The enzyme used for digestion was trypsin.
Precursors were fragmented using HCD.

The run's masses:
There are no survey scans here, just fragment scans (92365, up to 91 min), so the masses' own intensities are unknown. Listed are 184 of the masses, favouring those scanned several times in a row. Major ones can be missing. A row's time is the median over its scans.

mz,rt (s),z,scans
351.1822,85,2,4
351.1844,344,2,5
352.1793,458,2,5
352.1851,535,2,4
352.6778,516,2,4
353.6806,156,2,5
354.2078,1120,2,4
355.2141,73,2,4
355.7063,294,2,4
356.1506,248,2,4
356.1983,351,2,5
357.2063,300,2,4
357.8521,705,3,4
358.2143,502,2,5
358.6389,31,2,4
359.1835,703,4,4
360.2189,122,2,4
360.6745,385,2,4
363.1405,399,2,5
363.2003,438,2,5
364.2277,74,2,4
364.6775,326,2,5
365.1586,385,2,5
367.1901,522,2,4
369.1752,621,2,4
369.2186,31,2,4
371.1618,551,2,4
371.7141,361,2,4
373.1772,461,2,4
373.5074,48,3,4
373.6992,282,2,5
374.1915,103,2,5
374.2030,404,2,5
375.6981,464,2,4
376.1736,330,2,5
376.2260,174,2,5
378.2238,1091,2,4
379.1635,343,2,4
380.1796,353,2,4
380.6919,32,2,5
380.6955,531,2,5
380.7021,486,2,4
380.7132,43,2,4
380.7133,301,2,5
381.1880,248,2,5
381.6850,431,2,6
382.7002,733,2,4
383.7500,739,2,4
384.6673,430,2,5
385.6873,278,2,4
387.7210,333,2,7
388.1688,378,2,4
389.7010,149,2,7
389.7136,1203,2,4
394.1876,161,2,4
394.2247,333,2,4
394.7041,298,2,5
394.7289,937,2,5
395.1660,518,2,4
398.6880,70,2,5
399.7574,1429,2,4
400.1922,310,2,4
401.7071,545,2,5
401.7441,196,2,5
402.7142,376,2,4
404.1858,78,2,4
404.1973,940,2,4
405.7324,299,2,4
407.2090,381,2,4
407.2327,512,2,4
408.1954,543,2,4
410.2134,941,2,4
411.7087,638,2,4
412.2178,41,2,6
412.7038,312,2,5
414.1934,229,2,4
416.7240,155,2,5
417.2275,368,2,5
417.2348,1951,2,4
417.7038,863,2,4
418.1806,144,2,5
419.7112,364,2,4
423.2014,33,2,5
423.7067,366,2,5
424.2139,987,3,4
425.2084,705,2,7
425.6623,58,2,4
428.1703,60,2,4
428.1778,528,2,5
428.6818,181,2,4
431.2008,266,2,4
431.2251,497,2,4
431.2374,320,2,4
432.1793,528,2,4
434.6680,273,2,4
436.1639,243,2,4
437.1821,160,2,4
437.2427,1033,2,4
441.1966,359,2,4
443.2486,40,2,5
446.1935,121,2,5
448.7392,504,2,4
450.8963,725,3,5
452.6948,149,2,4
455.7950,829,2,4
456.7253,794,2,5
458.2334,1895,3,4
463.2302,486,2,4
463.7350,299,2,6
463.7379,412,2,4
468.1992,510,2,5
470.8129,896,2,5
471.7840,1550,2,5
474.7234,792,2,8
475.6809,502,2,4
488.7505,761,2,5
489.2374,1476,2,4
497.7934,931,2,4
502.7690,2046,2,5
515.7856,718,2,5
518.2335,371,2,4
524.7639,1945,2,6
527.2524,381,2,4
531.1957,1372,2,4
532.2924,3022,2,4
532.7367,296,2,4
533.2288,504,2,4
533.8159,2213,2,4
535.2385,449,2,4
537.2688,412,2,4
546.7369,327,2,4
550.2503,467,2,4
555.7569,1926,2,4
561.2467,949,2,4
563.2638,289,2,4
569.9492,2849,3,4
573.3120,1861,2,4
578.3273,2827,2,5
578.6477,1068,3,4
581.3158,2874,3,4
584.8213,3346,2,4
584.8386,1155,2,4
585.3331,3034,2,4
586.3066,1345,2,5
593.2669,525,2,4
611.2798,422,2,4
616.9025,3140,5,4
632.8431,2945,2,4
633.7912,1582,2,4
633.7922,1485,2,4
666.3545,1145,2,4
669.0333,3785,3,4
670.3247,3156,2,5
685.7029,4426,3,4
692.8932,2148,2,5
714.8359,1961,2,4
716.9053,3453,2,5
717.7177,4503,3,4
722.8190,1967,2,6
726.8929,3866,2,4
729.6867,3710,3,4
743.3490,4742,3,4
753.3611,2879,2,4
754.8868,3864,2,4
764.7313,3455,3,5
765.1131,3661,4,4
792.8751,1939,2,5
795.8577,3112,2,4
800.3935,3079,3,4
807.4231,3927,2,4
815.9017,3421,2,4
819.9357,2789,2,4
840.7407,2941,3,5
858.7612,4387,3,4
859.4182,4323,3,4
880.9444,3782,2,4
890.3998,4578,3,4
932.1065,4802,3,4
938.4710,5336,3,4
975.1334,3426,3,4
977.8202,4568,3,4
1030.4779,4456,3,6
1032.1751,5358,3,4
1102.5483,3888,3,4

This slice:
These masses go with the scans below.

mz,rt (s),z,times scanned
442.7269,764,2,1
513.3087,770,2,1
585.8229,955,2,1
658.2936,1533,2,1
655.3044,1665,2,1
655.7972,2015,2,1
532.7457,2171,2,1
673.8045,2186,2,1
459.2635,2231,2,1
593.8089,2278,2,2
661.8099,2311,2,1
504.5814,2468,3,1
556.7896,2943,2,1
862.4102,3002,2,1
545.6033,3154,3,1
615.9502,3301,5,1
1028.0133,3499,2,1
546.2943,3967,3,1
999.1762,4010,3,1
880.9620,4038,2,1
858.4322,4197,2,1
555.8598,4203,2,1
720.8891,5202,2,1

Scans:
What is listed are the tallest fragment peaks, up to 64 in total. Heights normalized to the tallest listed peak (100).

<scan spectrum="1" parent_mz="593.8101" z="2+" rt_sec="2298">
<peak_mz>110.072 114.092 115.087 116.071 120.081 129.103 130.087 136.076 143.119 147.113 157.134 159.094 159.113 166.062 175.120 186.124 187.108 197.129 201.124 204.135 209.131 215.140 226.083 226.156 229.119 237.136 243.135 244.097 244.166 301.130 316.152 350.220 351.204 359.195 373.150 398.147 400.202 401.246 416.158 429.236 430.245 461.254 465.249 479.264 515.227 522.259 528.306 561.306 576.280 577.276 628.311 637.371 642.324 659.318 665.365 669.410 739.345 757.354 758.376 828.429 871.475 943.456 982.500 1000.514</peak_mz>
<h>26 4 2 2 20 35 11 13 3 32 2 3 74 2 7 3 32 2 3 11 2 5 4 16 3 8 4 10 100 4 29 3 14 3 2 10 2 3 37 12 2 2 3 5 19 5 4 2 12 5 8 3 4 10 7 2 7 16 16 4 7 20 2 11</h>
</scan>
Match: SVEIVHYDPK
Estimated confidence: 0.99
Annotation:
110.072 → immonium H
129.103 → y1-H2O
130.087 → y1-NH3
136.076 → immonium Y
147.113 → y1
159.113 → a2
187.108 → b2
201.124 → VE-CO internal
215.140 → EI-CO internal
226.156 → y2-H2O
229.119 → VE internal
237.136 → VH internal
243.135 → EI internal
244.166 → y2
301.130 → HY internal
316.152 → b3
350.220 → IVH internal
359.195 → y3
400.202 → VHY internal
416.158 → HYD internal
429.236 → b4
479.264 → EIVH internal
515.227 → VHYD internal
522.259 → y4
528.306 → b5
637.371 → a6
659.318 → y5
665.365 → b6
828.429 → b7
871.475 → y7
943.456 → b8
982.500 → y8-H2O
1000.514 → y8

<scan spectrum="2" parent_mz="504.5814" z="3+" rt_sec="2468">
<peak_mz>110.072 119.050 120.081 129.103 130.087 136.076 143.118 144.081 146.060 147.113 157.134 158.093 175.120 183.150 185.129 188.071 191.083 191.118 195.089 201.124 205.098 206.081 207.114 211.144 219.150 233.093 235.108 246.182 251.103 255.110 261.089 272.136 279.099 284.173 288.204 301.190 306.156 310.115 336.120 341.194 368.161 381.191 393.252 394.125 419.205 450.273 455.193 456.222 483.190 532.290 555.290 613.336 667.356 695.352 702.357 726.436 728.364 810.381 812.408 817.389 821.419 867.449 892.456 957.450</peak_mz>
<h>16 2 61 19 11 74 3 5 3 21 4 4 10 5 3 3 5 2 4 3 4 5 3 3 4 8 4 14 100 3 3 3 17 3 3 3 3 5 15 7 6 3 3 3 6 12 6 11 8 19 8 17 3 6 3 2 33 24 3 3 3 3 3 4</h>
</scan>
Match: DRFLYDFVDGHK
Estimated confidence: 0.99
Annotation:
110.072 → immonium H
120.081 → immonium F
129.103 → y1-H2O
130.087 → y1-NH3
136.076 → immonium Y
147.113 → y1
195.089 → GH internal
251.103 → YD-CO internal
255.110 → b2-NH3
272.136 → b2
279.099 → YD internal
284.173 → y2
310.115 → DGH internal
341.194 → y3
419.205 → b3
456.222 → y4
532.290 → b4
555.290 → y5
667.356 → a5
695.352 → b5
702.357 → y6
810.381 → b6
817.389 → y7
957.450 → b7

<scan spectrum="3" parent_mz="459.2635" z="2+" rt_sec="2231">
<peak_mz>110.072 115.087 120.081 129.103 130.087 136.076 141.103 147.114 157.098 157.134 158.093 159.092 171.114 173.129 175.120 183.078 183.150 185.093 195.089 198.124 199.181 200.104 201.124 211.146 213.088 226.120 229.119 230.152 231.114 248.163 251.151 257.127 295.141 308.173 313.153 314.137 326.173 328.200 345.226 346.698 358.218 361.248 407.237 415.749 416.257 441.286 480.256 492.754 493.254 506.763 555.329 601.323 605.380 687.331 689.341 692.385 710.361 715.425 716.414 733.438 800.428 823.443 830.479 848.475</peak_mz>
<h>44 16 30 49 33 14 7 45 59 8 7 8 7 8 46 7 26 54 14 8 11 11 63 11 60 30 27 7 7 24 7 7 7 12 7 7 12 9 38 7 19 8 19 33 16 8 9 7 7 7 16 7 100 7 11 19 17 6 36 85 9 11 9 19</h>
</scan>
Match: SPQFLGLR
Estimated confidence: 0.99
Annotation:
120.081 → immonium F
157.098 → a2
158.093 → y1-NH3
171.114 → LG internal
175.120 → y1
185.093 → b2
198.124 → PQ-CO internal
226.120 → PQ internal
295.141 → b3-H2O
313.153 → b3
328.200 → y3-NH3
345.226 → y3
407.237 → y7-NH3^2
415.749 → y7^2
441.286 → y4-NH3
605.380 → y5
716.414 → y6-NH3
733.438 → y6

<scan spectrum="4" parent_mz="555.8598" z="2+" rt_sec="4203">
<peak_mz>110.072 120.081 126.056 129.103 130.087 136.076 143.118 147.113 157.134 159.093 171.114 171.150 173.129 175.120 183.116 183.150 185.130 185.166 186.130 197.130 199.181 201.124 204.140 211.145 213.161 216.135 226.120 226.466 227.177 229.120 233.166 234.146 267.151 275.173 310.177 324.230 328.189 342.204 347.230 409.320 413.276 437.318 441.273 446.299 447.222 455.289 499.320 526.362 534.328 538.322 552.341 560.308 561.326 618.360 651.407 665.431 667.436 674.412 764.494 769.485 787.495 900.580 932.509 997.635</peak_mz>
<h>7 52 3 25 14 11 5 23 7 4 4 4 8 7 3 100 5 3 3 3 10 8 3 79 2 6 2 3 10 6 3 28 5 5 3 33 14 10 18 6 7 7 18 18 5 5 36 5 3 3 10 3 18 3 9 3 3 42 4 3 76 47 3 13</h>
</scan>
Match: LPLLIDVLSK
Estimated confidence: 0.99
Annotation:
129.103 → y1-H2O
130.087 → y1-NH3
147.113 → y1
173.129 → LS-CO internal
183.150 → a2
185.166 → VL-CO internal
199.181 → LL-CO internal
201.124 → LS internal
211.145 → b2
213.161 → VL internal
216.135 → y2-H2O
227.177 → LL internal
229.120 → ID internal
234.146 → y2
324.230 → b3
328.189 → IDV internal
342.204 → LID internal
347.230 → y3
409.320 → a4
437.318 → b4
441.273 → LIDV internal
446.299 → y4
455.289 → LLID internal
499.320 → y9^2
552.341 → PLLID internal
561.326 → y5
651.407 → PLLIDV internal
665.431 → b6
674.412 → y6
764.494 → b7
769.485 → y7-H2O
787.495 → y7
900.580 → y8
997.635 → y9

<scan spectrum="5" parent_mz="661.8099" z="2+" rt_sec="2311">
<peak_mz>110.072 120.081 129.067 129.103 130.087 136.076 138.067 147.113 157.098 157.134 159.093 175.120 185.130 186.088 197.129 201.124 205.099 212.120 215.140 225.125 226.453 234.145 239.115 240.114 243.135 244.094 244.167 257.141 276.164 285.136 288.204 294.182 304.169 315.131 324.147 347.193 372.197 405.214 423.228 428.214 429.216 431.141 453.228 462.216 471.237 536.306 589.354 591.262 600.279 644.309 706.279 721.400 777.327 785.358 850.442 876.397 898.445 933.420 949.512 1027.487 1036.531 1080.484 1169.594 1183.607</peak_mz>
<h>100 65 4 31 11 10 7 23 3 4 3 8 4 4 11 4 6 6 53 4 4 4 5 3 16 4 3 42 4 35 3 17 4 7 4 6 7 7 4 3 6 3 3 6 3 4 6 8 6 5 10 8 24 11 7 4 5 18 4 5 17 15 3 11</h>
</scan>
Match: EIFGVADEDAEK
Estimated confidence: 0.99
Annotation:
120.081 → immonium F
129.103 → y1-H2O
130.087 → y1-NH3
147.113 → y1
215.140 → a2
225.125 → b2-H2O
243.135 → b2
347.193 → y3
372.197 → b3-H2O
429.216 → b4-H2O
431.141 → ADED internal
462.216 → y4
591.262 → y5
777.327 → y7
876.397 → y8
933.420 → y9
1080.484 → y10
Likely interfering peptide: HFSVEGQLEFK/2 at m/z 660.83, with b2 285.136, y2 294.182, y3 423.228, b4 471.237, y4 536.306, b5 600.279, b7 785.358, b8 898.445, b9 1027.487, y9 1036.531, y10 1183.607

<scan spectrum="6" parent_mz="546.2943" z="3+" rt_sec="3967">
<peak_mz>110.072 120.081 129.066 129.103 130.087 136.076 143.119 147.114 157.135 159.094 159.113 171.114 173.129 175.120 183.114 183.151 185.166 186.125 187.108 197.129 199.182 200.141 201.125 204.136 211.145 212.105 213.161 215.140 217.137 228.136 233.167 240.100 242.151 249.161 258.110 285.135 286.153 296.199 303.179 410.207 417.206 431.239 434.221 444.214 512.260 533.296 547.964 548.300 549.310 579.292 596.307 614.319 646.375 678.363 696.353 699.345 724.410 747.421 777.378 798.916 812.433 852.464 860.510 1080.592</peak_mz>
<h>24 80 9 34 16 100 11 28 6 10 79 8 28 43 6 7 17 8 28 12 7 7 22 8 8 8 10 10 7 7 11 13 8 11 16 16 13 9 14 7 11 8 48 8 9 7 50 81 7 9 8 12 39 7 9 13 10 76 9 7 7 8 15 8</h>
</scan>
Match: SVEQLGYITVLMQR
Estimated confidence: 0.99
Annotation:
136.076 → immonium Y
143.119 → LG-CO internal
159.113 → a2
171.114 → LG internal
173.129 → TV-CO internal
175.120 → y1
183.114 → TV-H2O internal
185.166 → VL-CO internal
187.108 → b2
197.129 → IT-H2O internal
201.125 → TV internal
213.161 → VL internal
215.140 → IT internal
240.100 → EQ-H2O internal
242.151 → QL internal
258.110 → EQ internal
286.153 → y2-NH3
303.179 → y2
434.221 → y3
444.214 → b4
596.307 → b6-H2O
614.319 → b6
646.375 → y5
747.421 → y6
777.378 → b7
860.510 → y7
1080.592 → y9

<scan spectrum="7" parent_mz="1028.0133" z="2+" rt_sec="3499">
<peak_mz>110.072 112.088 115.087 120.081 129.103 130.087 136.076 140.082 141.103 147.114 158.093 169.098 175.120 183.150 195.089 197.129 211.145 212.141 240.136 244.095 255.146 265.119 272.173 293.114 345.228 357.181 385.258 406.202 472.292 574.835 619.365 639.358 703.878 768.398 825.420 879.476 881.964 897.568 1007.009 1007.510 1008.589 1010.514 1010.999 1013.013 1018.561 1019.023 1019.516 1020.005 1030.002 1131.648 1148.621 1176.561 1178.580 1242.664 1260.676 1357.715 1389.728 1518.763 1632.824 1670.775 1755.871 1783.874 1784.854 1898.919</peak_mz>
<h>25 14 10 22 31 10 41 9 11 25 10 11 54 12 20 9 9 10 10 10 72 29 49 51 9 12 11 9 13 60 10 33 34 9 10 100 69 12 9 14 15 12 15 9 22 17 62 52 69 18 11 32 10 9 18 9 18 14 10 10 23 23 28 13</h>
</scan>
Match: YELNEEELRPYFSLPR
Estimated confidence: 0.99
Annotation:
112.088 → immonium R-NH3
120.081 → immonium F
136.076 → immonium Y
158.093 → y1-NH3
175.120 → y1
183.150 → LP-CO internal
211.145 → LP internal
244.095 → NE internal
255.146 → y2-NH3
265.119 → a2
272.173 → y2
293.114 → b2
357.181 → ELN internal
385.258 → y3
406.202 → b3
472.292 → y4
574.835 → y9^2
619.365 → y5
639.358 → y10^2
703.878 → y11^2
768.398 → y12^2
825.420 → y13^2
879.476 → y7
881.964 → y14^2
1018.561 → y8-NH3
1176.561 → b9
1260.676 → y10-NH3
1389.728 → y11-NH3
1518.763 → y12-NH3
1670.775 → b13
1755.871 → a14
1783.874 → b14

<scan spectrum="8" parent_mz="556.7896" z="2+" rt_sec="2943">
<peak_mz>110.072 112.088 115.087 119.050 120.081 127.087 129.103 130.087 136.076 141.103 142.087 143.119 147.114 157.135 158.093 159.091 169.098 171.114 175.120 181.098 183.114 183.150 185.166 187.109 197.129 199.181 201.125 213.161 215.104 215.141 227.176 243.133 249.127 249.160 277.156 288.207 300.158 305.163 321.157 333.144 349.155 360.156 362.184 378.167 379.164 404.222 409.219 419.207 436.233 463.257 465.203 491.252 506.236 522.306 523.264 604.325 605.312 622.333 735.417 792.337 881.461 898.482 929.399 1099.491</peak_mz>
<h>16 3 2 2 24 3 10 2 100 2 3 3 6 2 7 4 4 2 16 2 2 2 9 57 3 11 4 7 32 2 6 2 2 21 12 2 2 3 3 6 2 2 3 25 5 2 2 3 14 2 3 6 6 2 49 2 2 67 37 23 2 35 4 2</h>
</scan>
Match: DVYLVSGGFR
Estimated confidence: 0.99
Annotation:
112.088 → immonium R-NH3
120.081 → immonium F
136.076 → immonium Y
158.093 → y1-NH3
175.120 → y1
185.166 → LV-CO internal
187.109 → a2
213.161 → LV internal
215.104 → b2
249.160 → YL-CO internal
277.156 → YL internal
305.163 → y2-NH3
349.155 → SGGF internal
360.156 → b3-H2O
362.184 → y3-NH3
378.167 → b3
419.207 → y4-NH3
436.233 → y4
463.257 → a4
491.252 → b4
506.236 → y5-NH3
523.264 → y5
604.325 → y6-H2O
605.312 → y6-NH3
622.333 → y6
735.417 → y7
881.461 → y8-NH3
898.482 → y8

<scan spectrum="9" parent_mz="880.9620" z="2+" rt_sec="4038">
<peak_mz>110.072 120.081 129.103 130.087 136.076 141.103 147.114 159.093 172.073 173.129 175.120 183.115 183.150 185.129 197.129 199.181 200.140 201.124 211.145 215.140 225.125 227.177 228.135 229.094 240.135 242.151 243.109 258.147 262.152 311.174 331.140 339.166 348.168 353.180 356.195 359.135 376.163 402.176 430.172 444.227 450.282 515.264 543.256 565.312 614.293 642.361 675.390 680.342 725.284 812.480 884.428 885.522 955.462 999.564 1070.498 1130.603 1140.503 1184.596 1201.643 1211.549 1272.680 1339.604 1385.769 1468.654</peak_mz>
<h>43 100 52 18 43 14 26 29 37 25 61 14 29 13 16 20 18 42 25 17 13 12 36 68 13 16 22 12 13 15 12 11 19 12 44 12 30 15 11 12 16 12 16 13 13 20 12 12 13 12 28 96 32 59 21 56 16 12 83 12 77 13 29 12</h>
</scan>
Match: NGGFLAAMNPLNTVVSR
Estimated confidence: 0.99
Annotation:
120.081 → immonium F
172.073 → b2
173.129 → TV-CO internal
175.120 → y1
183.115 → TV-H2O internal
183.150 → PL-CO internal
185.129 → LA internal
201.124 → TV internal
211.145 → PL internal
229.094 → b3
262.152 → y2
348.168 → a4
359.135 → b4-NH3
376.163 → b4
543.256 → b6-NH3
614.293 → b7-NH3
885.522 → y8
999.564 → y9
1130.603 → y10
1201.643 → y11
1272.680 → y12
1385.769 → y13
Likely interfering peptide: LNQLQAGLSALEDAM(ox)DAGFDDFKR/3 at m/z 881.09, with b2 228.135, b3 356.195, y3 450.282, y4 565.312, y5 680.342, y7 884.428, y8 955.462, y9 1070.498

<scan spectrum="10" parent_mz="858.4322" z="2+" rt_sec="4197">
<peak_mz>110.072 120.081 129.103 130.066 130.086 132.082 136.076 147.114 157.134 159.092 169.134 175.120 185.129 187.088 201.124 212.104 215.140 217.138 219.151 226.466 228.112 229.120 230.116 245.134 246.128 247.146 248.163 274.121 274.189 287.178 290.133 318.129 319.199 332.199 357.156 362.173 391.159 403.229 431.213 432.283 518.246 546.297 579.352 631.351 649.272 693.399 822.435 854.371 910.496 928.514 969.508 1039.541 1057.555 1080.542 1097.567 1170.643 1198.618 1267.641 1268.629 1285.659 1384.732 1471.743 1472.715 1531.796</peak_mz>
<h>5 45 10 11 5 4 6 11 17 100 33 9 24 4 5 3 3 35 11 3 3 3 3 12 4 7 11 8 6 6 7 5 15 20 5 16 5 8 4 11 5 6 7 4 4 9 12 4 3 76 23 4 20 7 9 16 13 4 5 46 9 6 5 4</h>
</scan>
Match: LMWSTQFENFLATK
Estimated confidence: 0.90
Annotation:
120.081 → immonium F
129.103 → y1-H2O
130.086 → y1-NH3
147.114 → y1
159.092 → immonium W
212.104 → TQ-H2O internal
217.138 → a2
230.116 → TQ internal
245.134 → b2
248.163 → y2
274.121 → WS internal
290.133 → MW-CO internal
318.129 → MW internal
319.199 → y3
431.213 → b3
432.283 → y4
518.246 → b4
579.352 → y5
693.399 → y6
822.435 → y7
969.508 → y8
1080.542 → y9-NH3
1097.567 → y9
1198.618 → y10
1267.641 → y11-H2O
1268.629 → y11-NH3
1285.659 → y11
Likely interfering peptide: AIFVDLEPTVIDEVR/2 at m/z 858.47, with y1 175.120, b2 185.129, y2 274.189, b3 332.199, y3 403.229, b5 546.297, y8 928.514, y9 1057.555, y10 1170.643, y12 1384.732

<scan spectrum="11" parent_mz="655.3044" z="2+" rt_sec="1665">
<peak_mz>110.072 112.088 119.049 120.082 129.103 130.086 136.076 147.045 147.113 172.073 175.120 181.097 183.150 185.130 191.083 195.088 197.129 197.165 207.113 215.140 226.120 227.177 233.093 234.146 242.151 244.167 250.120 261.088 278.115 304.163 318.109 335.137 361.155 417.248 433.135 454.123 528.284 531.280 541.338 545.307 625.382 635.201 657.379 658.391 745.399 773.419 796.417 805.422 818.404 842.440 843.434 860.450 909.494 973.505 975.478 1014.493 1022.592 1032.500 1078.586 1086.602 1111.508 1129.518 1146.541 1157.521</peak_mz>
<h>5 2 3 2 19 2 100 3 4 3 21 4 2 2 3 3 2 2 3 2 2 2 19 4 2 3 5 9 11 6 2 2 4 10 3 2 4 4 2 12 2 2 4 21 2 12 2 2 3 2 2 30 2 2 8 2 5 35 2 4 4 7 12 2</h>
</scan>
Match: YNGDSDLQLER
Estimated confidence: 0.99
Annotation:
112.088 → immonium R-NH3
136.076 → immonium Y
172.073 → NG internal
175.120 → y1
242.151 → LQ internal
250.120 → a2
261.088 → b2-NH3
278.115 → b2
304.163 → y2
318.109 → b3-NH3
335.137 → b3
417.248 → y3
433.135 → b4-NH3
528.284 → y4-NH3
545.307 → y4
635.201 → b6-NH3
658.391 → y5
773.419 → y6
842.440 → y7-H2O
860.450 → y7
975.478 → y8
1014.493 → y9-H2O
1032.500 → y9
1129.518 → y10-NH3
1146.541 → y10

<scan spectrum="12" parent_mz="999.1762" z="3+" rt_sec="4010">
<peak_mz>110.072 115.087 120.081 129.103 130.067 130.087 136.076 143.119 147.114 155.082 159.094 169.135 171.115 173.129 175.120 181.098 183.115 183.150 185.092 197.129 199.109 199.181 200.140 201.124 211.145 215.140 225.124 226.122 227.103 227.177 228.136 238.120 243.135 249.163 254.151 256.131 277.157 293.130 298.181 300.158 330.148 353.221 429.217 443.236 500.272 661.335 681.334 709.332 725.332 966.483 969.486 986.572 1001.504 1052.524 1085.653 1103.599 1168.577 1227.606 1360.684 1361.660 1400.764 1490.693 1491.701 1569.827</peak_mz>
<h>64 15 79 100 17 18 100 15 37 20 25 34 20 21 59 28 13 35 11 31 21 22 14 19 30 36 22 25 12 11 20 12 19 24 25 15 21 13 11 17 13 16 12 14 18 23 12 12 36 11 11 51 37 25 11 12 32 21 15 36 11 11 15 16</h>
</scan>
Match: not identified

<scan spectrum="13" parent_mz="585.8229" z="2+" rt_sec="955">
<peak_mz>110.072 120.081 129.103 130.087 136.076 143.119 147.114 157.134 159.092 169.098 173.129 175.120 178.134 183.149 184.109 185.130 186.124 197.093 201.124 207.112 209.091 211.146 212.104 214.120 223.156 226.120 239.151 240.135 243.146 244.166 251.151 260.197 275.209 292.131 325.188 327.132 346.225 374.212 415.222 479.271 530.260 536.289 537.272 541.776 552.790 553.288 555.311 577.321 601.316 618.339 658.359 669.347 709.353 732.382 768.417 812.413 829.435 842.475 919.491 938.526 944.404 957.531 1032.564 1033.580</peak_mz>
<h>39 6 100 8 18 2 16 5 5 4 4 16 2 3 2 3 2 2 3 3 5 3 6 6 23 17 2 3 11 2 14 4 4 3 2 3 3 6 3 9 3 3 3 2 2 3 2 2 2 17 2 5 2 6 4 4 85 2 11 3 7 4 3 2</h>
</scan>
Match: VNKPNPFGAAR
Estimated confidence: 0.90
Annotation:
120.081 → immonium F
175.120 → y1
186.124 → a2
197.093 → b2-NH3
214.120 → b2
325.188 → b3-NH3
374.212 → y4
415.222 → y8^2
479.271 → y9^2
536.289 → y10^2
601.316 → y6-NH3
618.339 → y6
732.382 → y7
812.413 → y8-NH3
829.435 → y8
957.531 → y9

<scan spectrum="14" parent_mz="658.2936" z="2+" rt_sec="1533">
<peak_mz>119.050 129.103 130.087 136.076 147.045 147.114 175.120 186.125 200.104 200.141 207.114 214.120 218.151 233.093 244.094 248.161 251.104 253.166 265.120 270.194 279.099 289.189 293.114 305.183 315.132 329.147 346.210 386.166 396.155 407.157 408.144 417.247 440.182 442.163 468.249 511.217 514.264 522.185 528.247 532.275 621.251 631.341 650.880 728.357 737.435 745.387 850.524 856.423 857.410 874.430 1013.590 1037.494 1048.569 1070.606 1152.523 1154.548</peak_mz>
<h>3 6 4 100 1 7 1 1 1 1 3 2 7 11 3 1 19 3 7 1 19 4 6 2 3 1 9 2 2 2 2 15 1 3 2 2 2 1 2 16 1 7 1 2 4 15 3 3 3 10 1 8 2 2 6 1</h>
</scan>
Match: YDYENVDAGAAK
Estimated confidence: 0.90
Annotation:
129.103 → y1-H2O
130.087 → y1-NH3
136.076 → immonium Y
147.114 → y1
186.125 → NV-CO internal
200.104 → AGA internal
200.141 → y2-H2O
214.120 → NV internal
218.151 → y2
244.094 → EN internal
251.104 → a2
265.120 → YE-CO internal
279.099 → b2
289.189 → y3
293.114 → YE internal
315.132 → DAGA internal
329.147 → NVD internal
346.210 → y4
407.157 → YEN internal
408.144 → DYE internal
417.247 → y5
442.163 → b3
514.264 → y6-H2O
522.185 → DYEN internal
532.275 → y6
631.341 → y7
728.357 → y8-NH3
745.387 → y8
856.423 → y9-H2O
857.410 → y9-NH3
874.430 → y9
1037.494 → y10
1152.523 → y11

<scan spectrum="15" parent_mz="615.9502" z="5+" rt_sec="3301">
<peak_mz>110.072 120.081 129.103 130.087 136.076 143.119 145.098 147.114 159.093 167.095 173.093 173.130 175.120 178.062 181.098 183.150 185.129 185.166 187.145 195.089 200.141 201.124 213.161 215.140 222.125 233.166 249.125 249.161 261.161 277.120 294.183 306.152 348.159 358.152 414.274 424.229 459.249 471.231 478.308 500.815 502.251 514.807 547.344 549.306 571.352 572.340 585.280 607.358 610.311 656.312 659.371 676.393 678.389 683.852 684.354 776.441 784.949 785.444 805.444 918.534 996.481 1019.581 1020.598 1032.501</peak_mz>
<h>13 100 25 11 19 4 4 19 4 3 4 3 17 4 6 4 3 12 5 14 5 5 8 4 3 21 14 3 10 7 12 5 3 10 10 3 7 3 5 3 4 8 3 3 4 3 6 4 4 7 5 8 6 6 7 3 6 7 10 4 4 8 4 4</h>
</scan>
Match: NILRPLSPHLPIYKPQLTSTFSIFHR
Estimated confidence: 0.80
Annotation:
110.072 → immonium H
120.081 → immonium F
136.076 → immonium Y
175.120 → y1
200.141 → a2
249.161 → b4^2
459.249 → y3
514.807 → b9^2
571.352 → b10^2
572.340 → y4
659.371 → y5

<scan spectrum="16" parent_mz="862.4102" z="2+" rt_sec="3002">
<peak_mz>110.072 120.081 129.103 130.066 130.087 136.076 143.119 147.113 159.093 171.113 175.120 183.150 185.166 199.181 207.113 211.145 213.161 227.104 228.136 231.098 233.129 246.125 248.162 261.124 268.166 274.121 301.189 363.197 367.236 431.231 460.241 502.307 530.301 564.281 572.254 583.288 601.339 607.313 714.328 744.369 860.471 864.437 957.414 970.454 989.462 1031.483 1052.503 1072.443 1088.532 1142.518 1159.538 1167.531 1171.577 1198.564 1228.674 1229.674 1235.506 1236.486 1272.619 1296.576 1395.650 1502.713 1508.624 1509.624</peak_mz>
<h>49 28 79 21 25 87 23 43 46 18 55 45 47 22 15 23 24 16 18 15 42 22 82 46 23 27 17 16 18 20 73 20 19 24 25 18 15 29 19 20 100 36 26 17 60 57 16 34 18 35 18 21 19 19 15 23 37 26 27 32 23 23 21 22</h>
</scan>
Match: GTGIVEDFEEASVQSR
Estimated confidence: 0.90
Annotation:
120.081 → immonium F
175.120 → y1
1052.503 → y9
1167.531 → y10
1296.576 → y11
1395.650 → y12
Likely interfering peptide: LVSWYDNEMGYSTR/2 at m/z 860.88, with b2 213.161, y5 583.288, y6 714.328, y8 957.414, y9 1072.443, y10 1235.506, y12 1508.624

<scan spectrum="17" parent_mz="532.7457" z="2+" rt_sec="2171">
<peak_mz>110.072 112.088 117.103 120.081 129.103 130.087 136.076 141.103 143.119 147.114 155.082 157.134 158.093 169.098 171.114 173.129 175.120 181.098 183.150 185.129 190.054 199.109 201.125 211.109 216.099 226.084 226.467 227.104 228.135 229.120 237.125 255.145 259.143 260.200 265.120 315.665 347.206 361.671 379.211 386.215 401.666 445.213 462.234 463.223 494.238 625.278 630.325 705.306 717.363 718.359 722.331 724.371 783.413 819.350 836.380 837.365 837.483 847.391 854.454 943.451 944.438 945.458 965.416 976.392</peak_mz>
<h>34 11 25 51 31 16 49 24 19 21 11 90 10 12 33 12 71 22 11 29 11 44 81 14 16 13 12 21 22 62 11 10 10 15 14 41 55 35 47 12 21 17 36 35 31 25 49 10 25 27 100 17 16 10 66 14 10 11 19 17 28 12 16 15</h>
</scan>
Match: VENPMDFGR
Estimated confidence: 0.99
Annotation:
112.088 → immonium R-NH3
120.081 → immonium F
158.093 → y1-NH3
175.120 → y1
201.125 → a2
211.109 → b2-H2O
229.120 → b2
361.671 → y6^2
379.211 → y3
494.238 → y4
625.278 → y5
705.306 → y6-NH3
722.331 → y6
819.350 → y7-NH3
836.380 → y7
965.416 → y8

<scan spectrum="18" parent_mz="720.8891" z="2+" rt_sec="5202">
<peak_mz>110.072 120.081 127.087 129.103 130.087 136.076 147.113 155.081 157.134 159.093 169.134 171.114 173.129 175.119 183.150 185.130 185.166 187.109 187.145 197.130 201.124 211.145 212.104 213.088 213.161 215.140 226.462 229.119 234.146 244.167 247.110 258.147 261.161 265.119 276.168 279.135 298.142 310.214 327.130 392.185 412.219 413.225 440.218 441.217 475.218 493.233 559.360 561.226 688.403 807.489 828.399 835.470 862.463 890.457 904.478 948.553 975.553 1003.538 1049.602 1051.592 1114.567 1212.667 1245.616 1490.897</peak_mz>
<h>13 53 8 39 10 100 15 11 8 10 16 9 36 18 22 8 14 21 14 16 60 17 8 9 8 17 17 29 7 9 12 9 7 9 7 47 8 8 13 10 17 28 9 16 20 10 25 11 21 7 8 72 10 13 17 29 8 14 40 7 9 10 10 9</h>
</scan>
Match: DLYTIFEGLITR
Estimated confidence: 0.99
Annotation:
120.081 → immonium F
136.076 → immonium Y
171.114 → GL internal
175.119 → y1
187.145 → TI-CO internal
197.130 → TI-H2O internal
201.124 → a2
215.140 → TI internal
229.119 → b2
247.110 → YT-H2O internal
261.161 → IF internal
265.119 → YT internal
276.168 → y2
392.185 → b3
475.218 → b4-H2O
493.233 → b4
559.360 → y5
688.403 → y6
835.470 → y7
948.553 → y8
1049.602 → y9
1212.667 → y10

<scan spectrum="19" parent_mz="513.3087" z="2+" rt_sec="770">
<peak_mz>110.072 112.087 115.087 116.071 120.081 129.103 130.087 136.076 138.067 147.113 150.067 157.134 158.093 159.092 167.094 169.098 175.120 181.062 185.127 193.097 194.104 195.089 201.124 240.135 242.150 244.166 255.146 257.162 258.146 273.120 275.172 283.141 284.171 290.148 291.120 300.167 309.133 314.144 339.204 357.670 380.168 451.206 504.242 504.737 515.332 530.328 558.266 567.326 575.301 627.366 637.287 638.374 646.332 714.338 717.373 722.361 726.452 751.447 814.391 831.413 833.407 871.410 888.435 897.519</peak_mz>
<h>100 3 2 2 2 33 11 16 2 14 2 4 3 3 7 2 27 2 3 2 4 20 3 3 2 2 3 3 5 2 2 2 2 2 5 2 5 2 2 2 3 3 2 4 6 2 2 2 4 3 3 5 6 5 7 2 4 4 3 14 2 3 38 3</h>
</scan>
Match: KGNPVAAIQK
Estimated confidence: 0.90
Annotation:
129.103 → y1-H2O
130.087 → y1-NH3
147.113 → y1
169.098 → b2-NH3
240.135 → b5-NH3^2
257.162 → y2-H2O
258.146 → y2-NH3
275.172 → y2
283.141 → b3-NH3
300.167 → b3
530.328 → y5
567.326 → b6
726.452 → y7
751.447 → b8
897.519 → y9
Likely interfering peptide: HGNAAWVDR/2 at m/z 513.25, with y1 175.120, b2 195.089, y2 290.148, b3 309.133, b4 380.168, b5 451.206, b6 637.287, y5 646.332, y6 717.373, y7 831.413, y8 888.435

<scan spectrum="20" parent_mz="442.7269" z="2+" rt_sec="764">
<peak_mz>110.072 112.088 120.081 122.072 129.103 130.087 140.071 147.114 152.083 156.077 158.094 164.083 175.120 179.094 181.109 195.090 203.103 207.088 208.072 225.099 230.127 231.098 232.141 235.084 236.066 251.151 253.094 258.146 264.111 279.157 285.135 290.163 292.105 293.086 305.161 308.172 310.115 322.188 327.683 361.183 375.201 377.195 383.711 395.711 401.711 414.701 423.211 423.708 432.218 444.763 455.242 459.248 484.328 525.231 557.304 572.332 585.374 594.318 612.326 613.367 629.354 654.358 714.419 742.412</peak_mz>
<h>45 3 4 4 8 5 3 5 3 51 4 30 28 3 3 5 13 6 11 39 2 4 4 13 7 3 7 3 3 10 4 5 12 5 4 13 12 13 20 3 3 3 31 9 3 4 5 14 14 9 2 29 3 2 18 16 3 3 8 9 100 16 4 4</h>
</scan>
Match: TEPPVEGR
Estimated confidence: 0.95
Annotation:
112.088 → immonium R-NH3
158.094 → y1-NH3
175.120 → y1
203.103 → a2
231.098 → b2
232.141 → y2
279.157 → y5^2
327.683 → y6^2
361.183 → y3
557.304 → y5
654.358 → y6

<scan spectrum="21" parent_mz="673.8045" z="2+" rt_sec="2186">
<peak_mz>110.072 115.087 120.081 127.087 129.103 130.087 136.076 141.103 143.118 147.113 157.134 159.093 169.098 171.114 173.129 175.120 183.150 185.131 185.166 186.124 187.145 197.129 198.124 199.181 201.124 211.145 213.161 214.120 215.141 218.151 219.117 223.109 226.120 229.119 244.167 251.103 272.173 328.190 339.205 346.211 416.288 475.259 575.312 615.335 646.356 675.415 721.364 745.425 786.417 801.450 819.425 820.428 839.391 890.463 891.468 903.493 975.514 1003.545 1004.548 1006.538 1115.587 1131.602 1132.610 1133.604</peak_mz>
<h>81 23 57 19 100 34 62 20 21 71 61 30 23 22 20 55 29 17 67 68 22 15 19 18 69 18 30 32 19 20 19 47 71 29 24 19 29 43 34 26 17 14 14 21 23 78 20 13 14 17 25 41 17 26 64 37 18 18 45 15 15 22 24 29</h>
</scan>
Match: SYAWENSFQSK
Estimated confidence: 0.90
Annotation:
120.081 → immonium F
129.103 → y1-H2O
130.087 → y1-NH3
136.076 → immonium Y
147.113 → y1
159.093 → immonium W
223.109 → a2
251.103 → b2
839.391 → y7

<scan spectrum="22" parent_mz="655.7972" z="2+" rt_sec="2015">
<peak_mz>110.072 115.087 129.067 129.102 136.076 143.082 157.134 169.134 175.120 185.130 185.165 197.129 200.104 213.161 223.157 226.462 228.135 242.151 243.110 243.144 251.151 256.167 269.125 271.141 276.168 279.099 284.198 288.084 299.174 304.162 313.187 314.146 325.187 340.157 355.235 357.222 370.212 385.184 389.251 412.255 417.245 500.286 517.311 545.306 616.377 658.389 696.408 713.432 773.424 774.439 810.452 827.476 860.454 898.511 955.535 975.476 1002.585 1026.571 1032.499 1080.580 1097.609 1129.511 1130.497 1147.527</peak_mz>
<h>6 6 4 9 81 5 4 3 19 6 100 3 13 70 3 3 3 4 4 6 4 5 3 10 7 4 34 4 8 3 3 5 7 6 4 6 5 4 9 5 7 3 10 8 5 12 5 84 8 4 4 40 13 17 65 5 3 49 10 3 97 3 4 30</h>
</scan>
Relative to scan 11, the neutral mass is about 0.99 Da heavier. Recurring here: that scan's y2, y3, y4, y5, y6, y7, y8 and y9. Moved by the same mass: scan 11's b2 to 279.099, y10 to 1147.527.
Match: YN(deam)GDSDLQLER
Estimated confidence: 0.99
Annotation:
136.076 → immonium Y
175.120 → y1
279.099 → b2
288.084 → N(deam)GD internal
304.162 → y2
355.235 → LQL internal
417.245 → y3
545.306 → y4
658.389 → y5
773.424 → y6
860.454 → y7
975.476 → y8
1032.499 → y9
1129.511 → y10-H2O
1130.497 → y10-NH3
1147.527 → y10

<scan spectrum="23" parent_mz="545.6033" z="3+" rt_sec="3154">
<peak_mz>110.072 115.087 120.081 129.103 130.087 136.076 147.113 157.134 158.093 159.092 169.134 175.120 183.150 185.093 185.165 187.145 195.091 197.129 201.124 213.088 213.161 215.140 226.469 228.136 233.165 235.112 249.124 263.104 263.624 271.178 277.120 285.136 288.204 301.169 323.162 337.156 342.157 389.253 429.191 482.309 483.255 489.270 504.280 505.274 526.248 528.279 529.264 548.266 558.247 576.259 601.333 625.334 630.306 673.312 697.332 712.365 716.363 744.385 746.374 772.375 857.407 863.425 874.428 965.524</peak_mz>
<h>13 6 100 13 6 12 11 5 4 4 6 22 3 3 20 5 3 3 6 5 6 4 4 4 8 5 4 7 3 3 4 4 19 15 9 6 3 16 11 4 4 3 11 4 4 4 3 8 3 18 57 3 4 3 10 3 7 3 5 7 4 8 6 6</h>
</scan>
Match: FSHGFPVFDPDTLR
Estimated confidence: 0.99
Annotation:
110.072 → immonium H
120.081 → immonium F
158.093 → y1-NH3
169.134 → PV-CO internal
175.120 → y1
185.093 → DP-CO internal
187.145 → TL-CO internal
195.091 → HG internal
197.129 → PV internal
213.088 → DP internal
215.140 → TL internal
235.112 → b2
263.104 → FD internal
271.178 → y2-NH3
288.204 → y2
301.169 → y5^2
337.156 → b6^2
342.157 → HGF internal
389.253 → y3
429.191 → b4
504.280 → y4
548.266 → a5
558.247 → b5-H2O
576.259 → b5
601.333 → y5
673.312 → b6
716.363 → y6
744.385 → a7
772.375 → b7
863.425 → y7

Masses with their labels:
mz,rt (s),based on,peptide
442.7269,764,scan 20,TEPPVEGR
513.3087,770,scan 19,KGNPVAAIQK
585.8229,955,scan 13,VNKPNPFGAAR
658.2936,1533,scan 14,YDYENVDAGAAK
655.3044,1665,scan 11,YNGDSDLQLER
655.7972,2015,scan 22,YN(deam)GDSDLQLER
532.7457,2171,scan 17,VENPMDFGR
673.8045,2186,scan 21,SYAWENSFQSK
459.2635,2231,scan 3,SPQFLGLR
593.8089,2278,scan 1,SVEIVHYDPK
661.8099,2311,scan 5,EIFGVADEDAEK
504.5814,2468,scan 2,DRFLYDFVDGHK
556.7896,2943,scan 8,DVYLVSGGFR
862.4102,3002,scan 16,GTGIVEDFEEASVQSR
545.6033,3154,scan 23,FSHGFPVFDPDTLR
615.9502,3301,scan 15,NILRPLSPHLPIYKPQLTSTFSIFHR (uncertain)
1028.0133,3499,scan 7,YELNEEELRPYFSLPR
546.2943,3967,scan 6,SVEQLGYITVLMQR
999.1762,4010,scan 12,unlabelled
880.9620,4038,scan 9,NGGFLAAMNPLNTVVSR
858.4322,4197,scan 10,LMWSTQFENFLATK
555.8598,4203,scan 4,LPLLIDVLSK
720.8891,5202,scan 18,DLYTIFEGLITR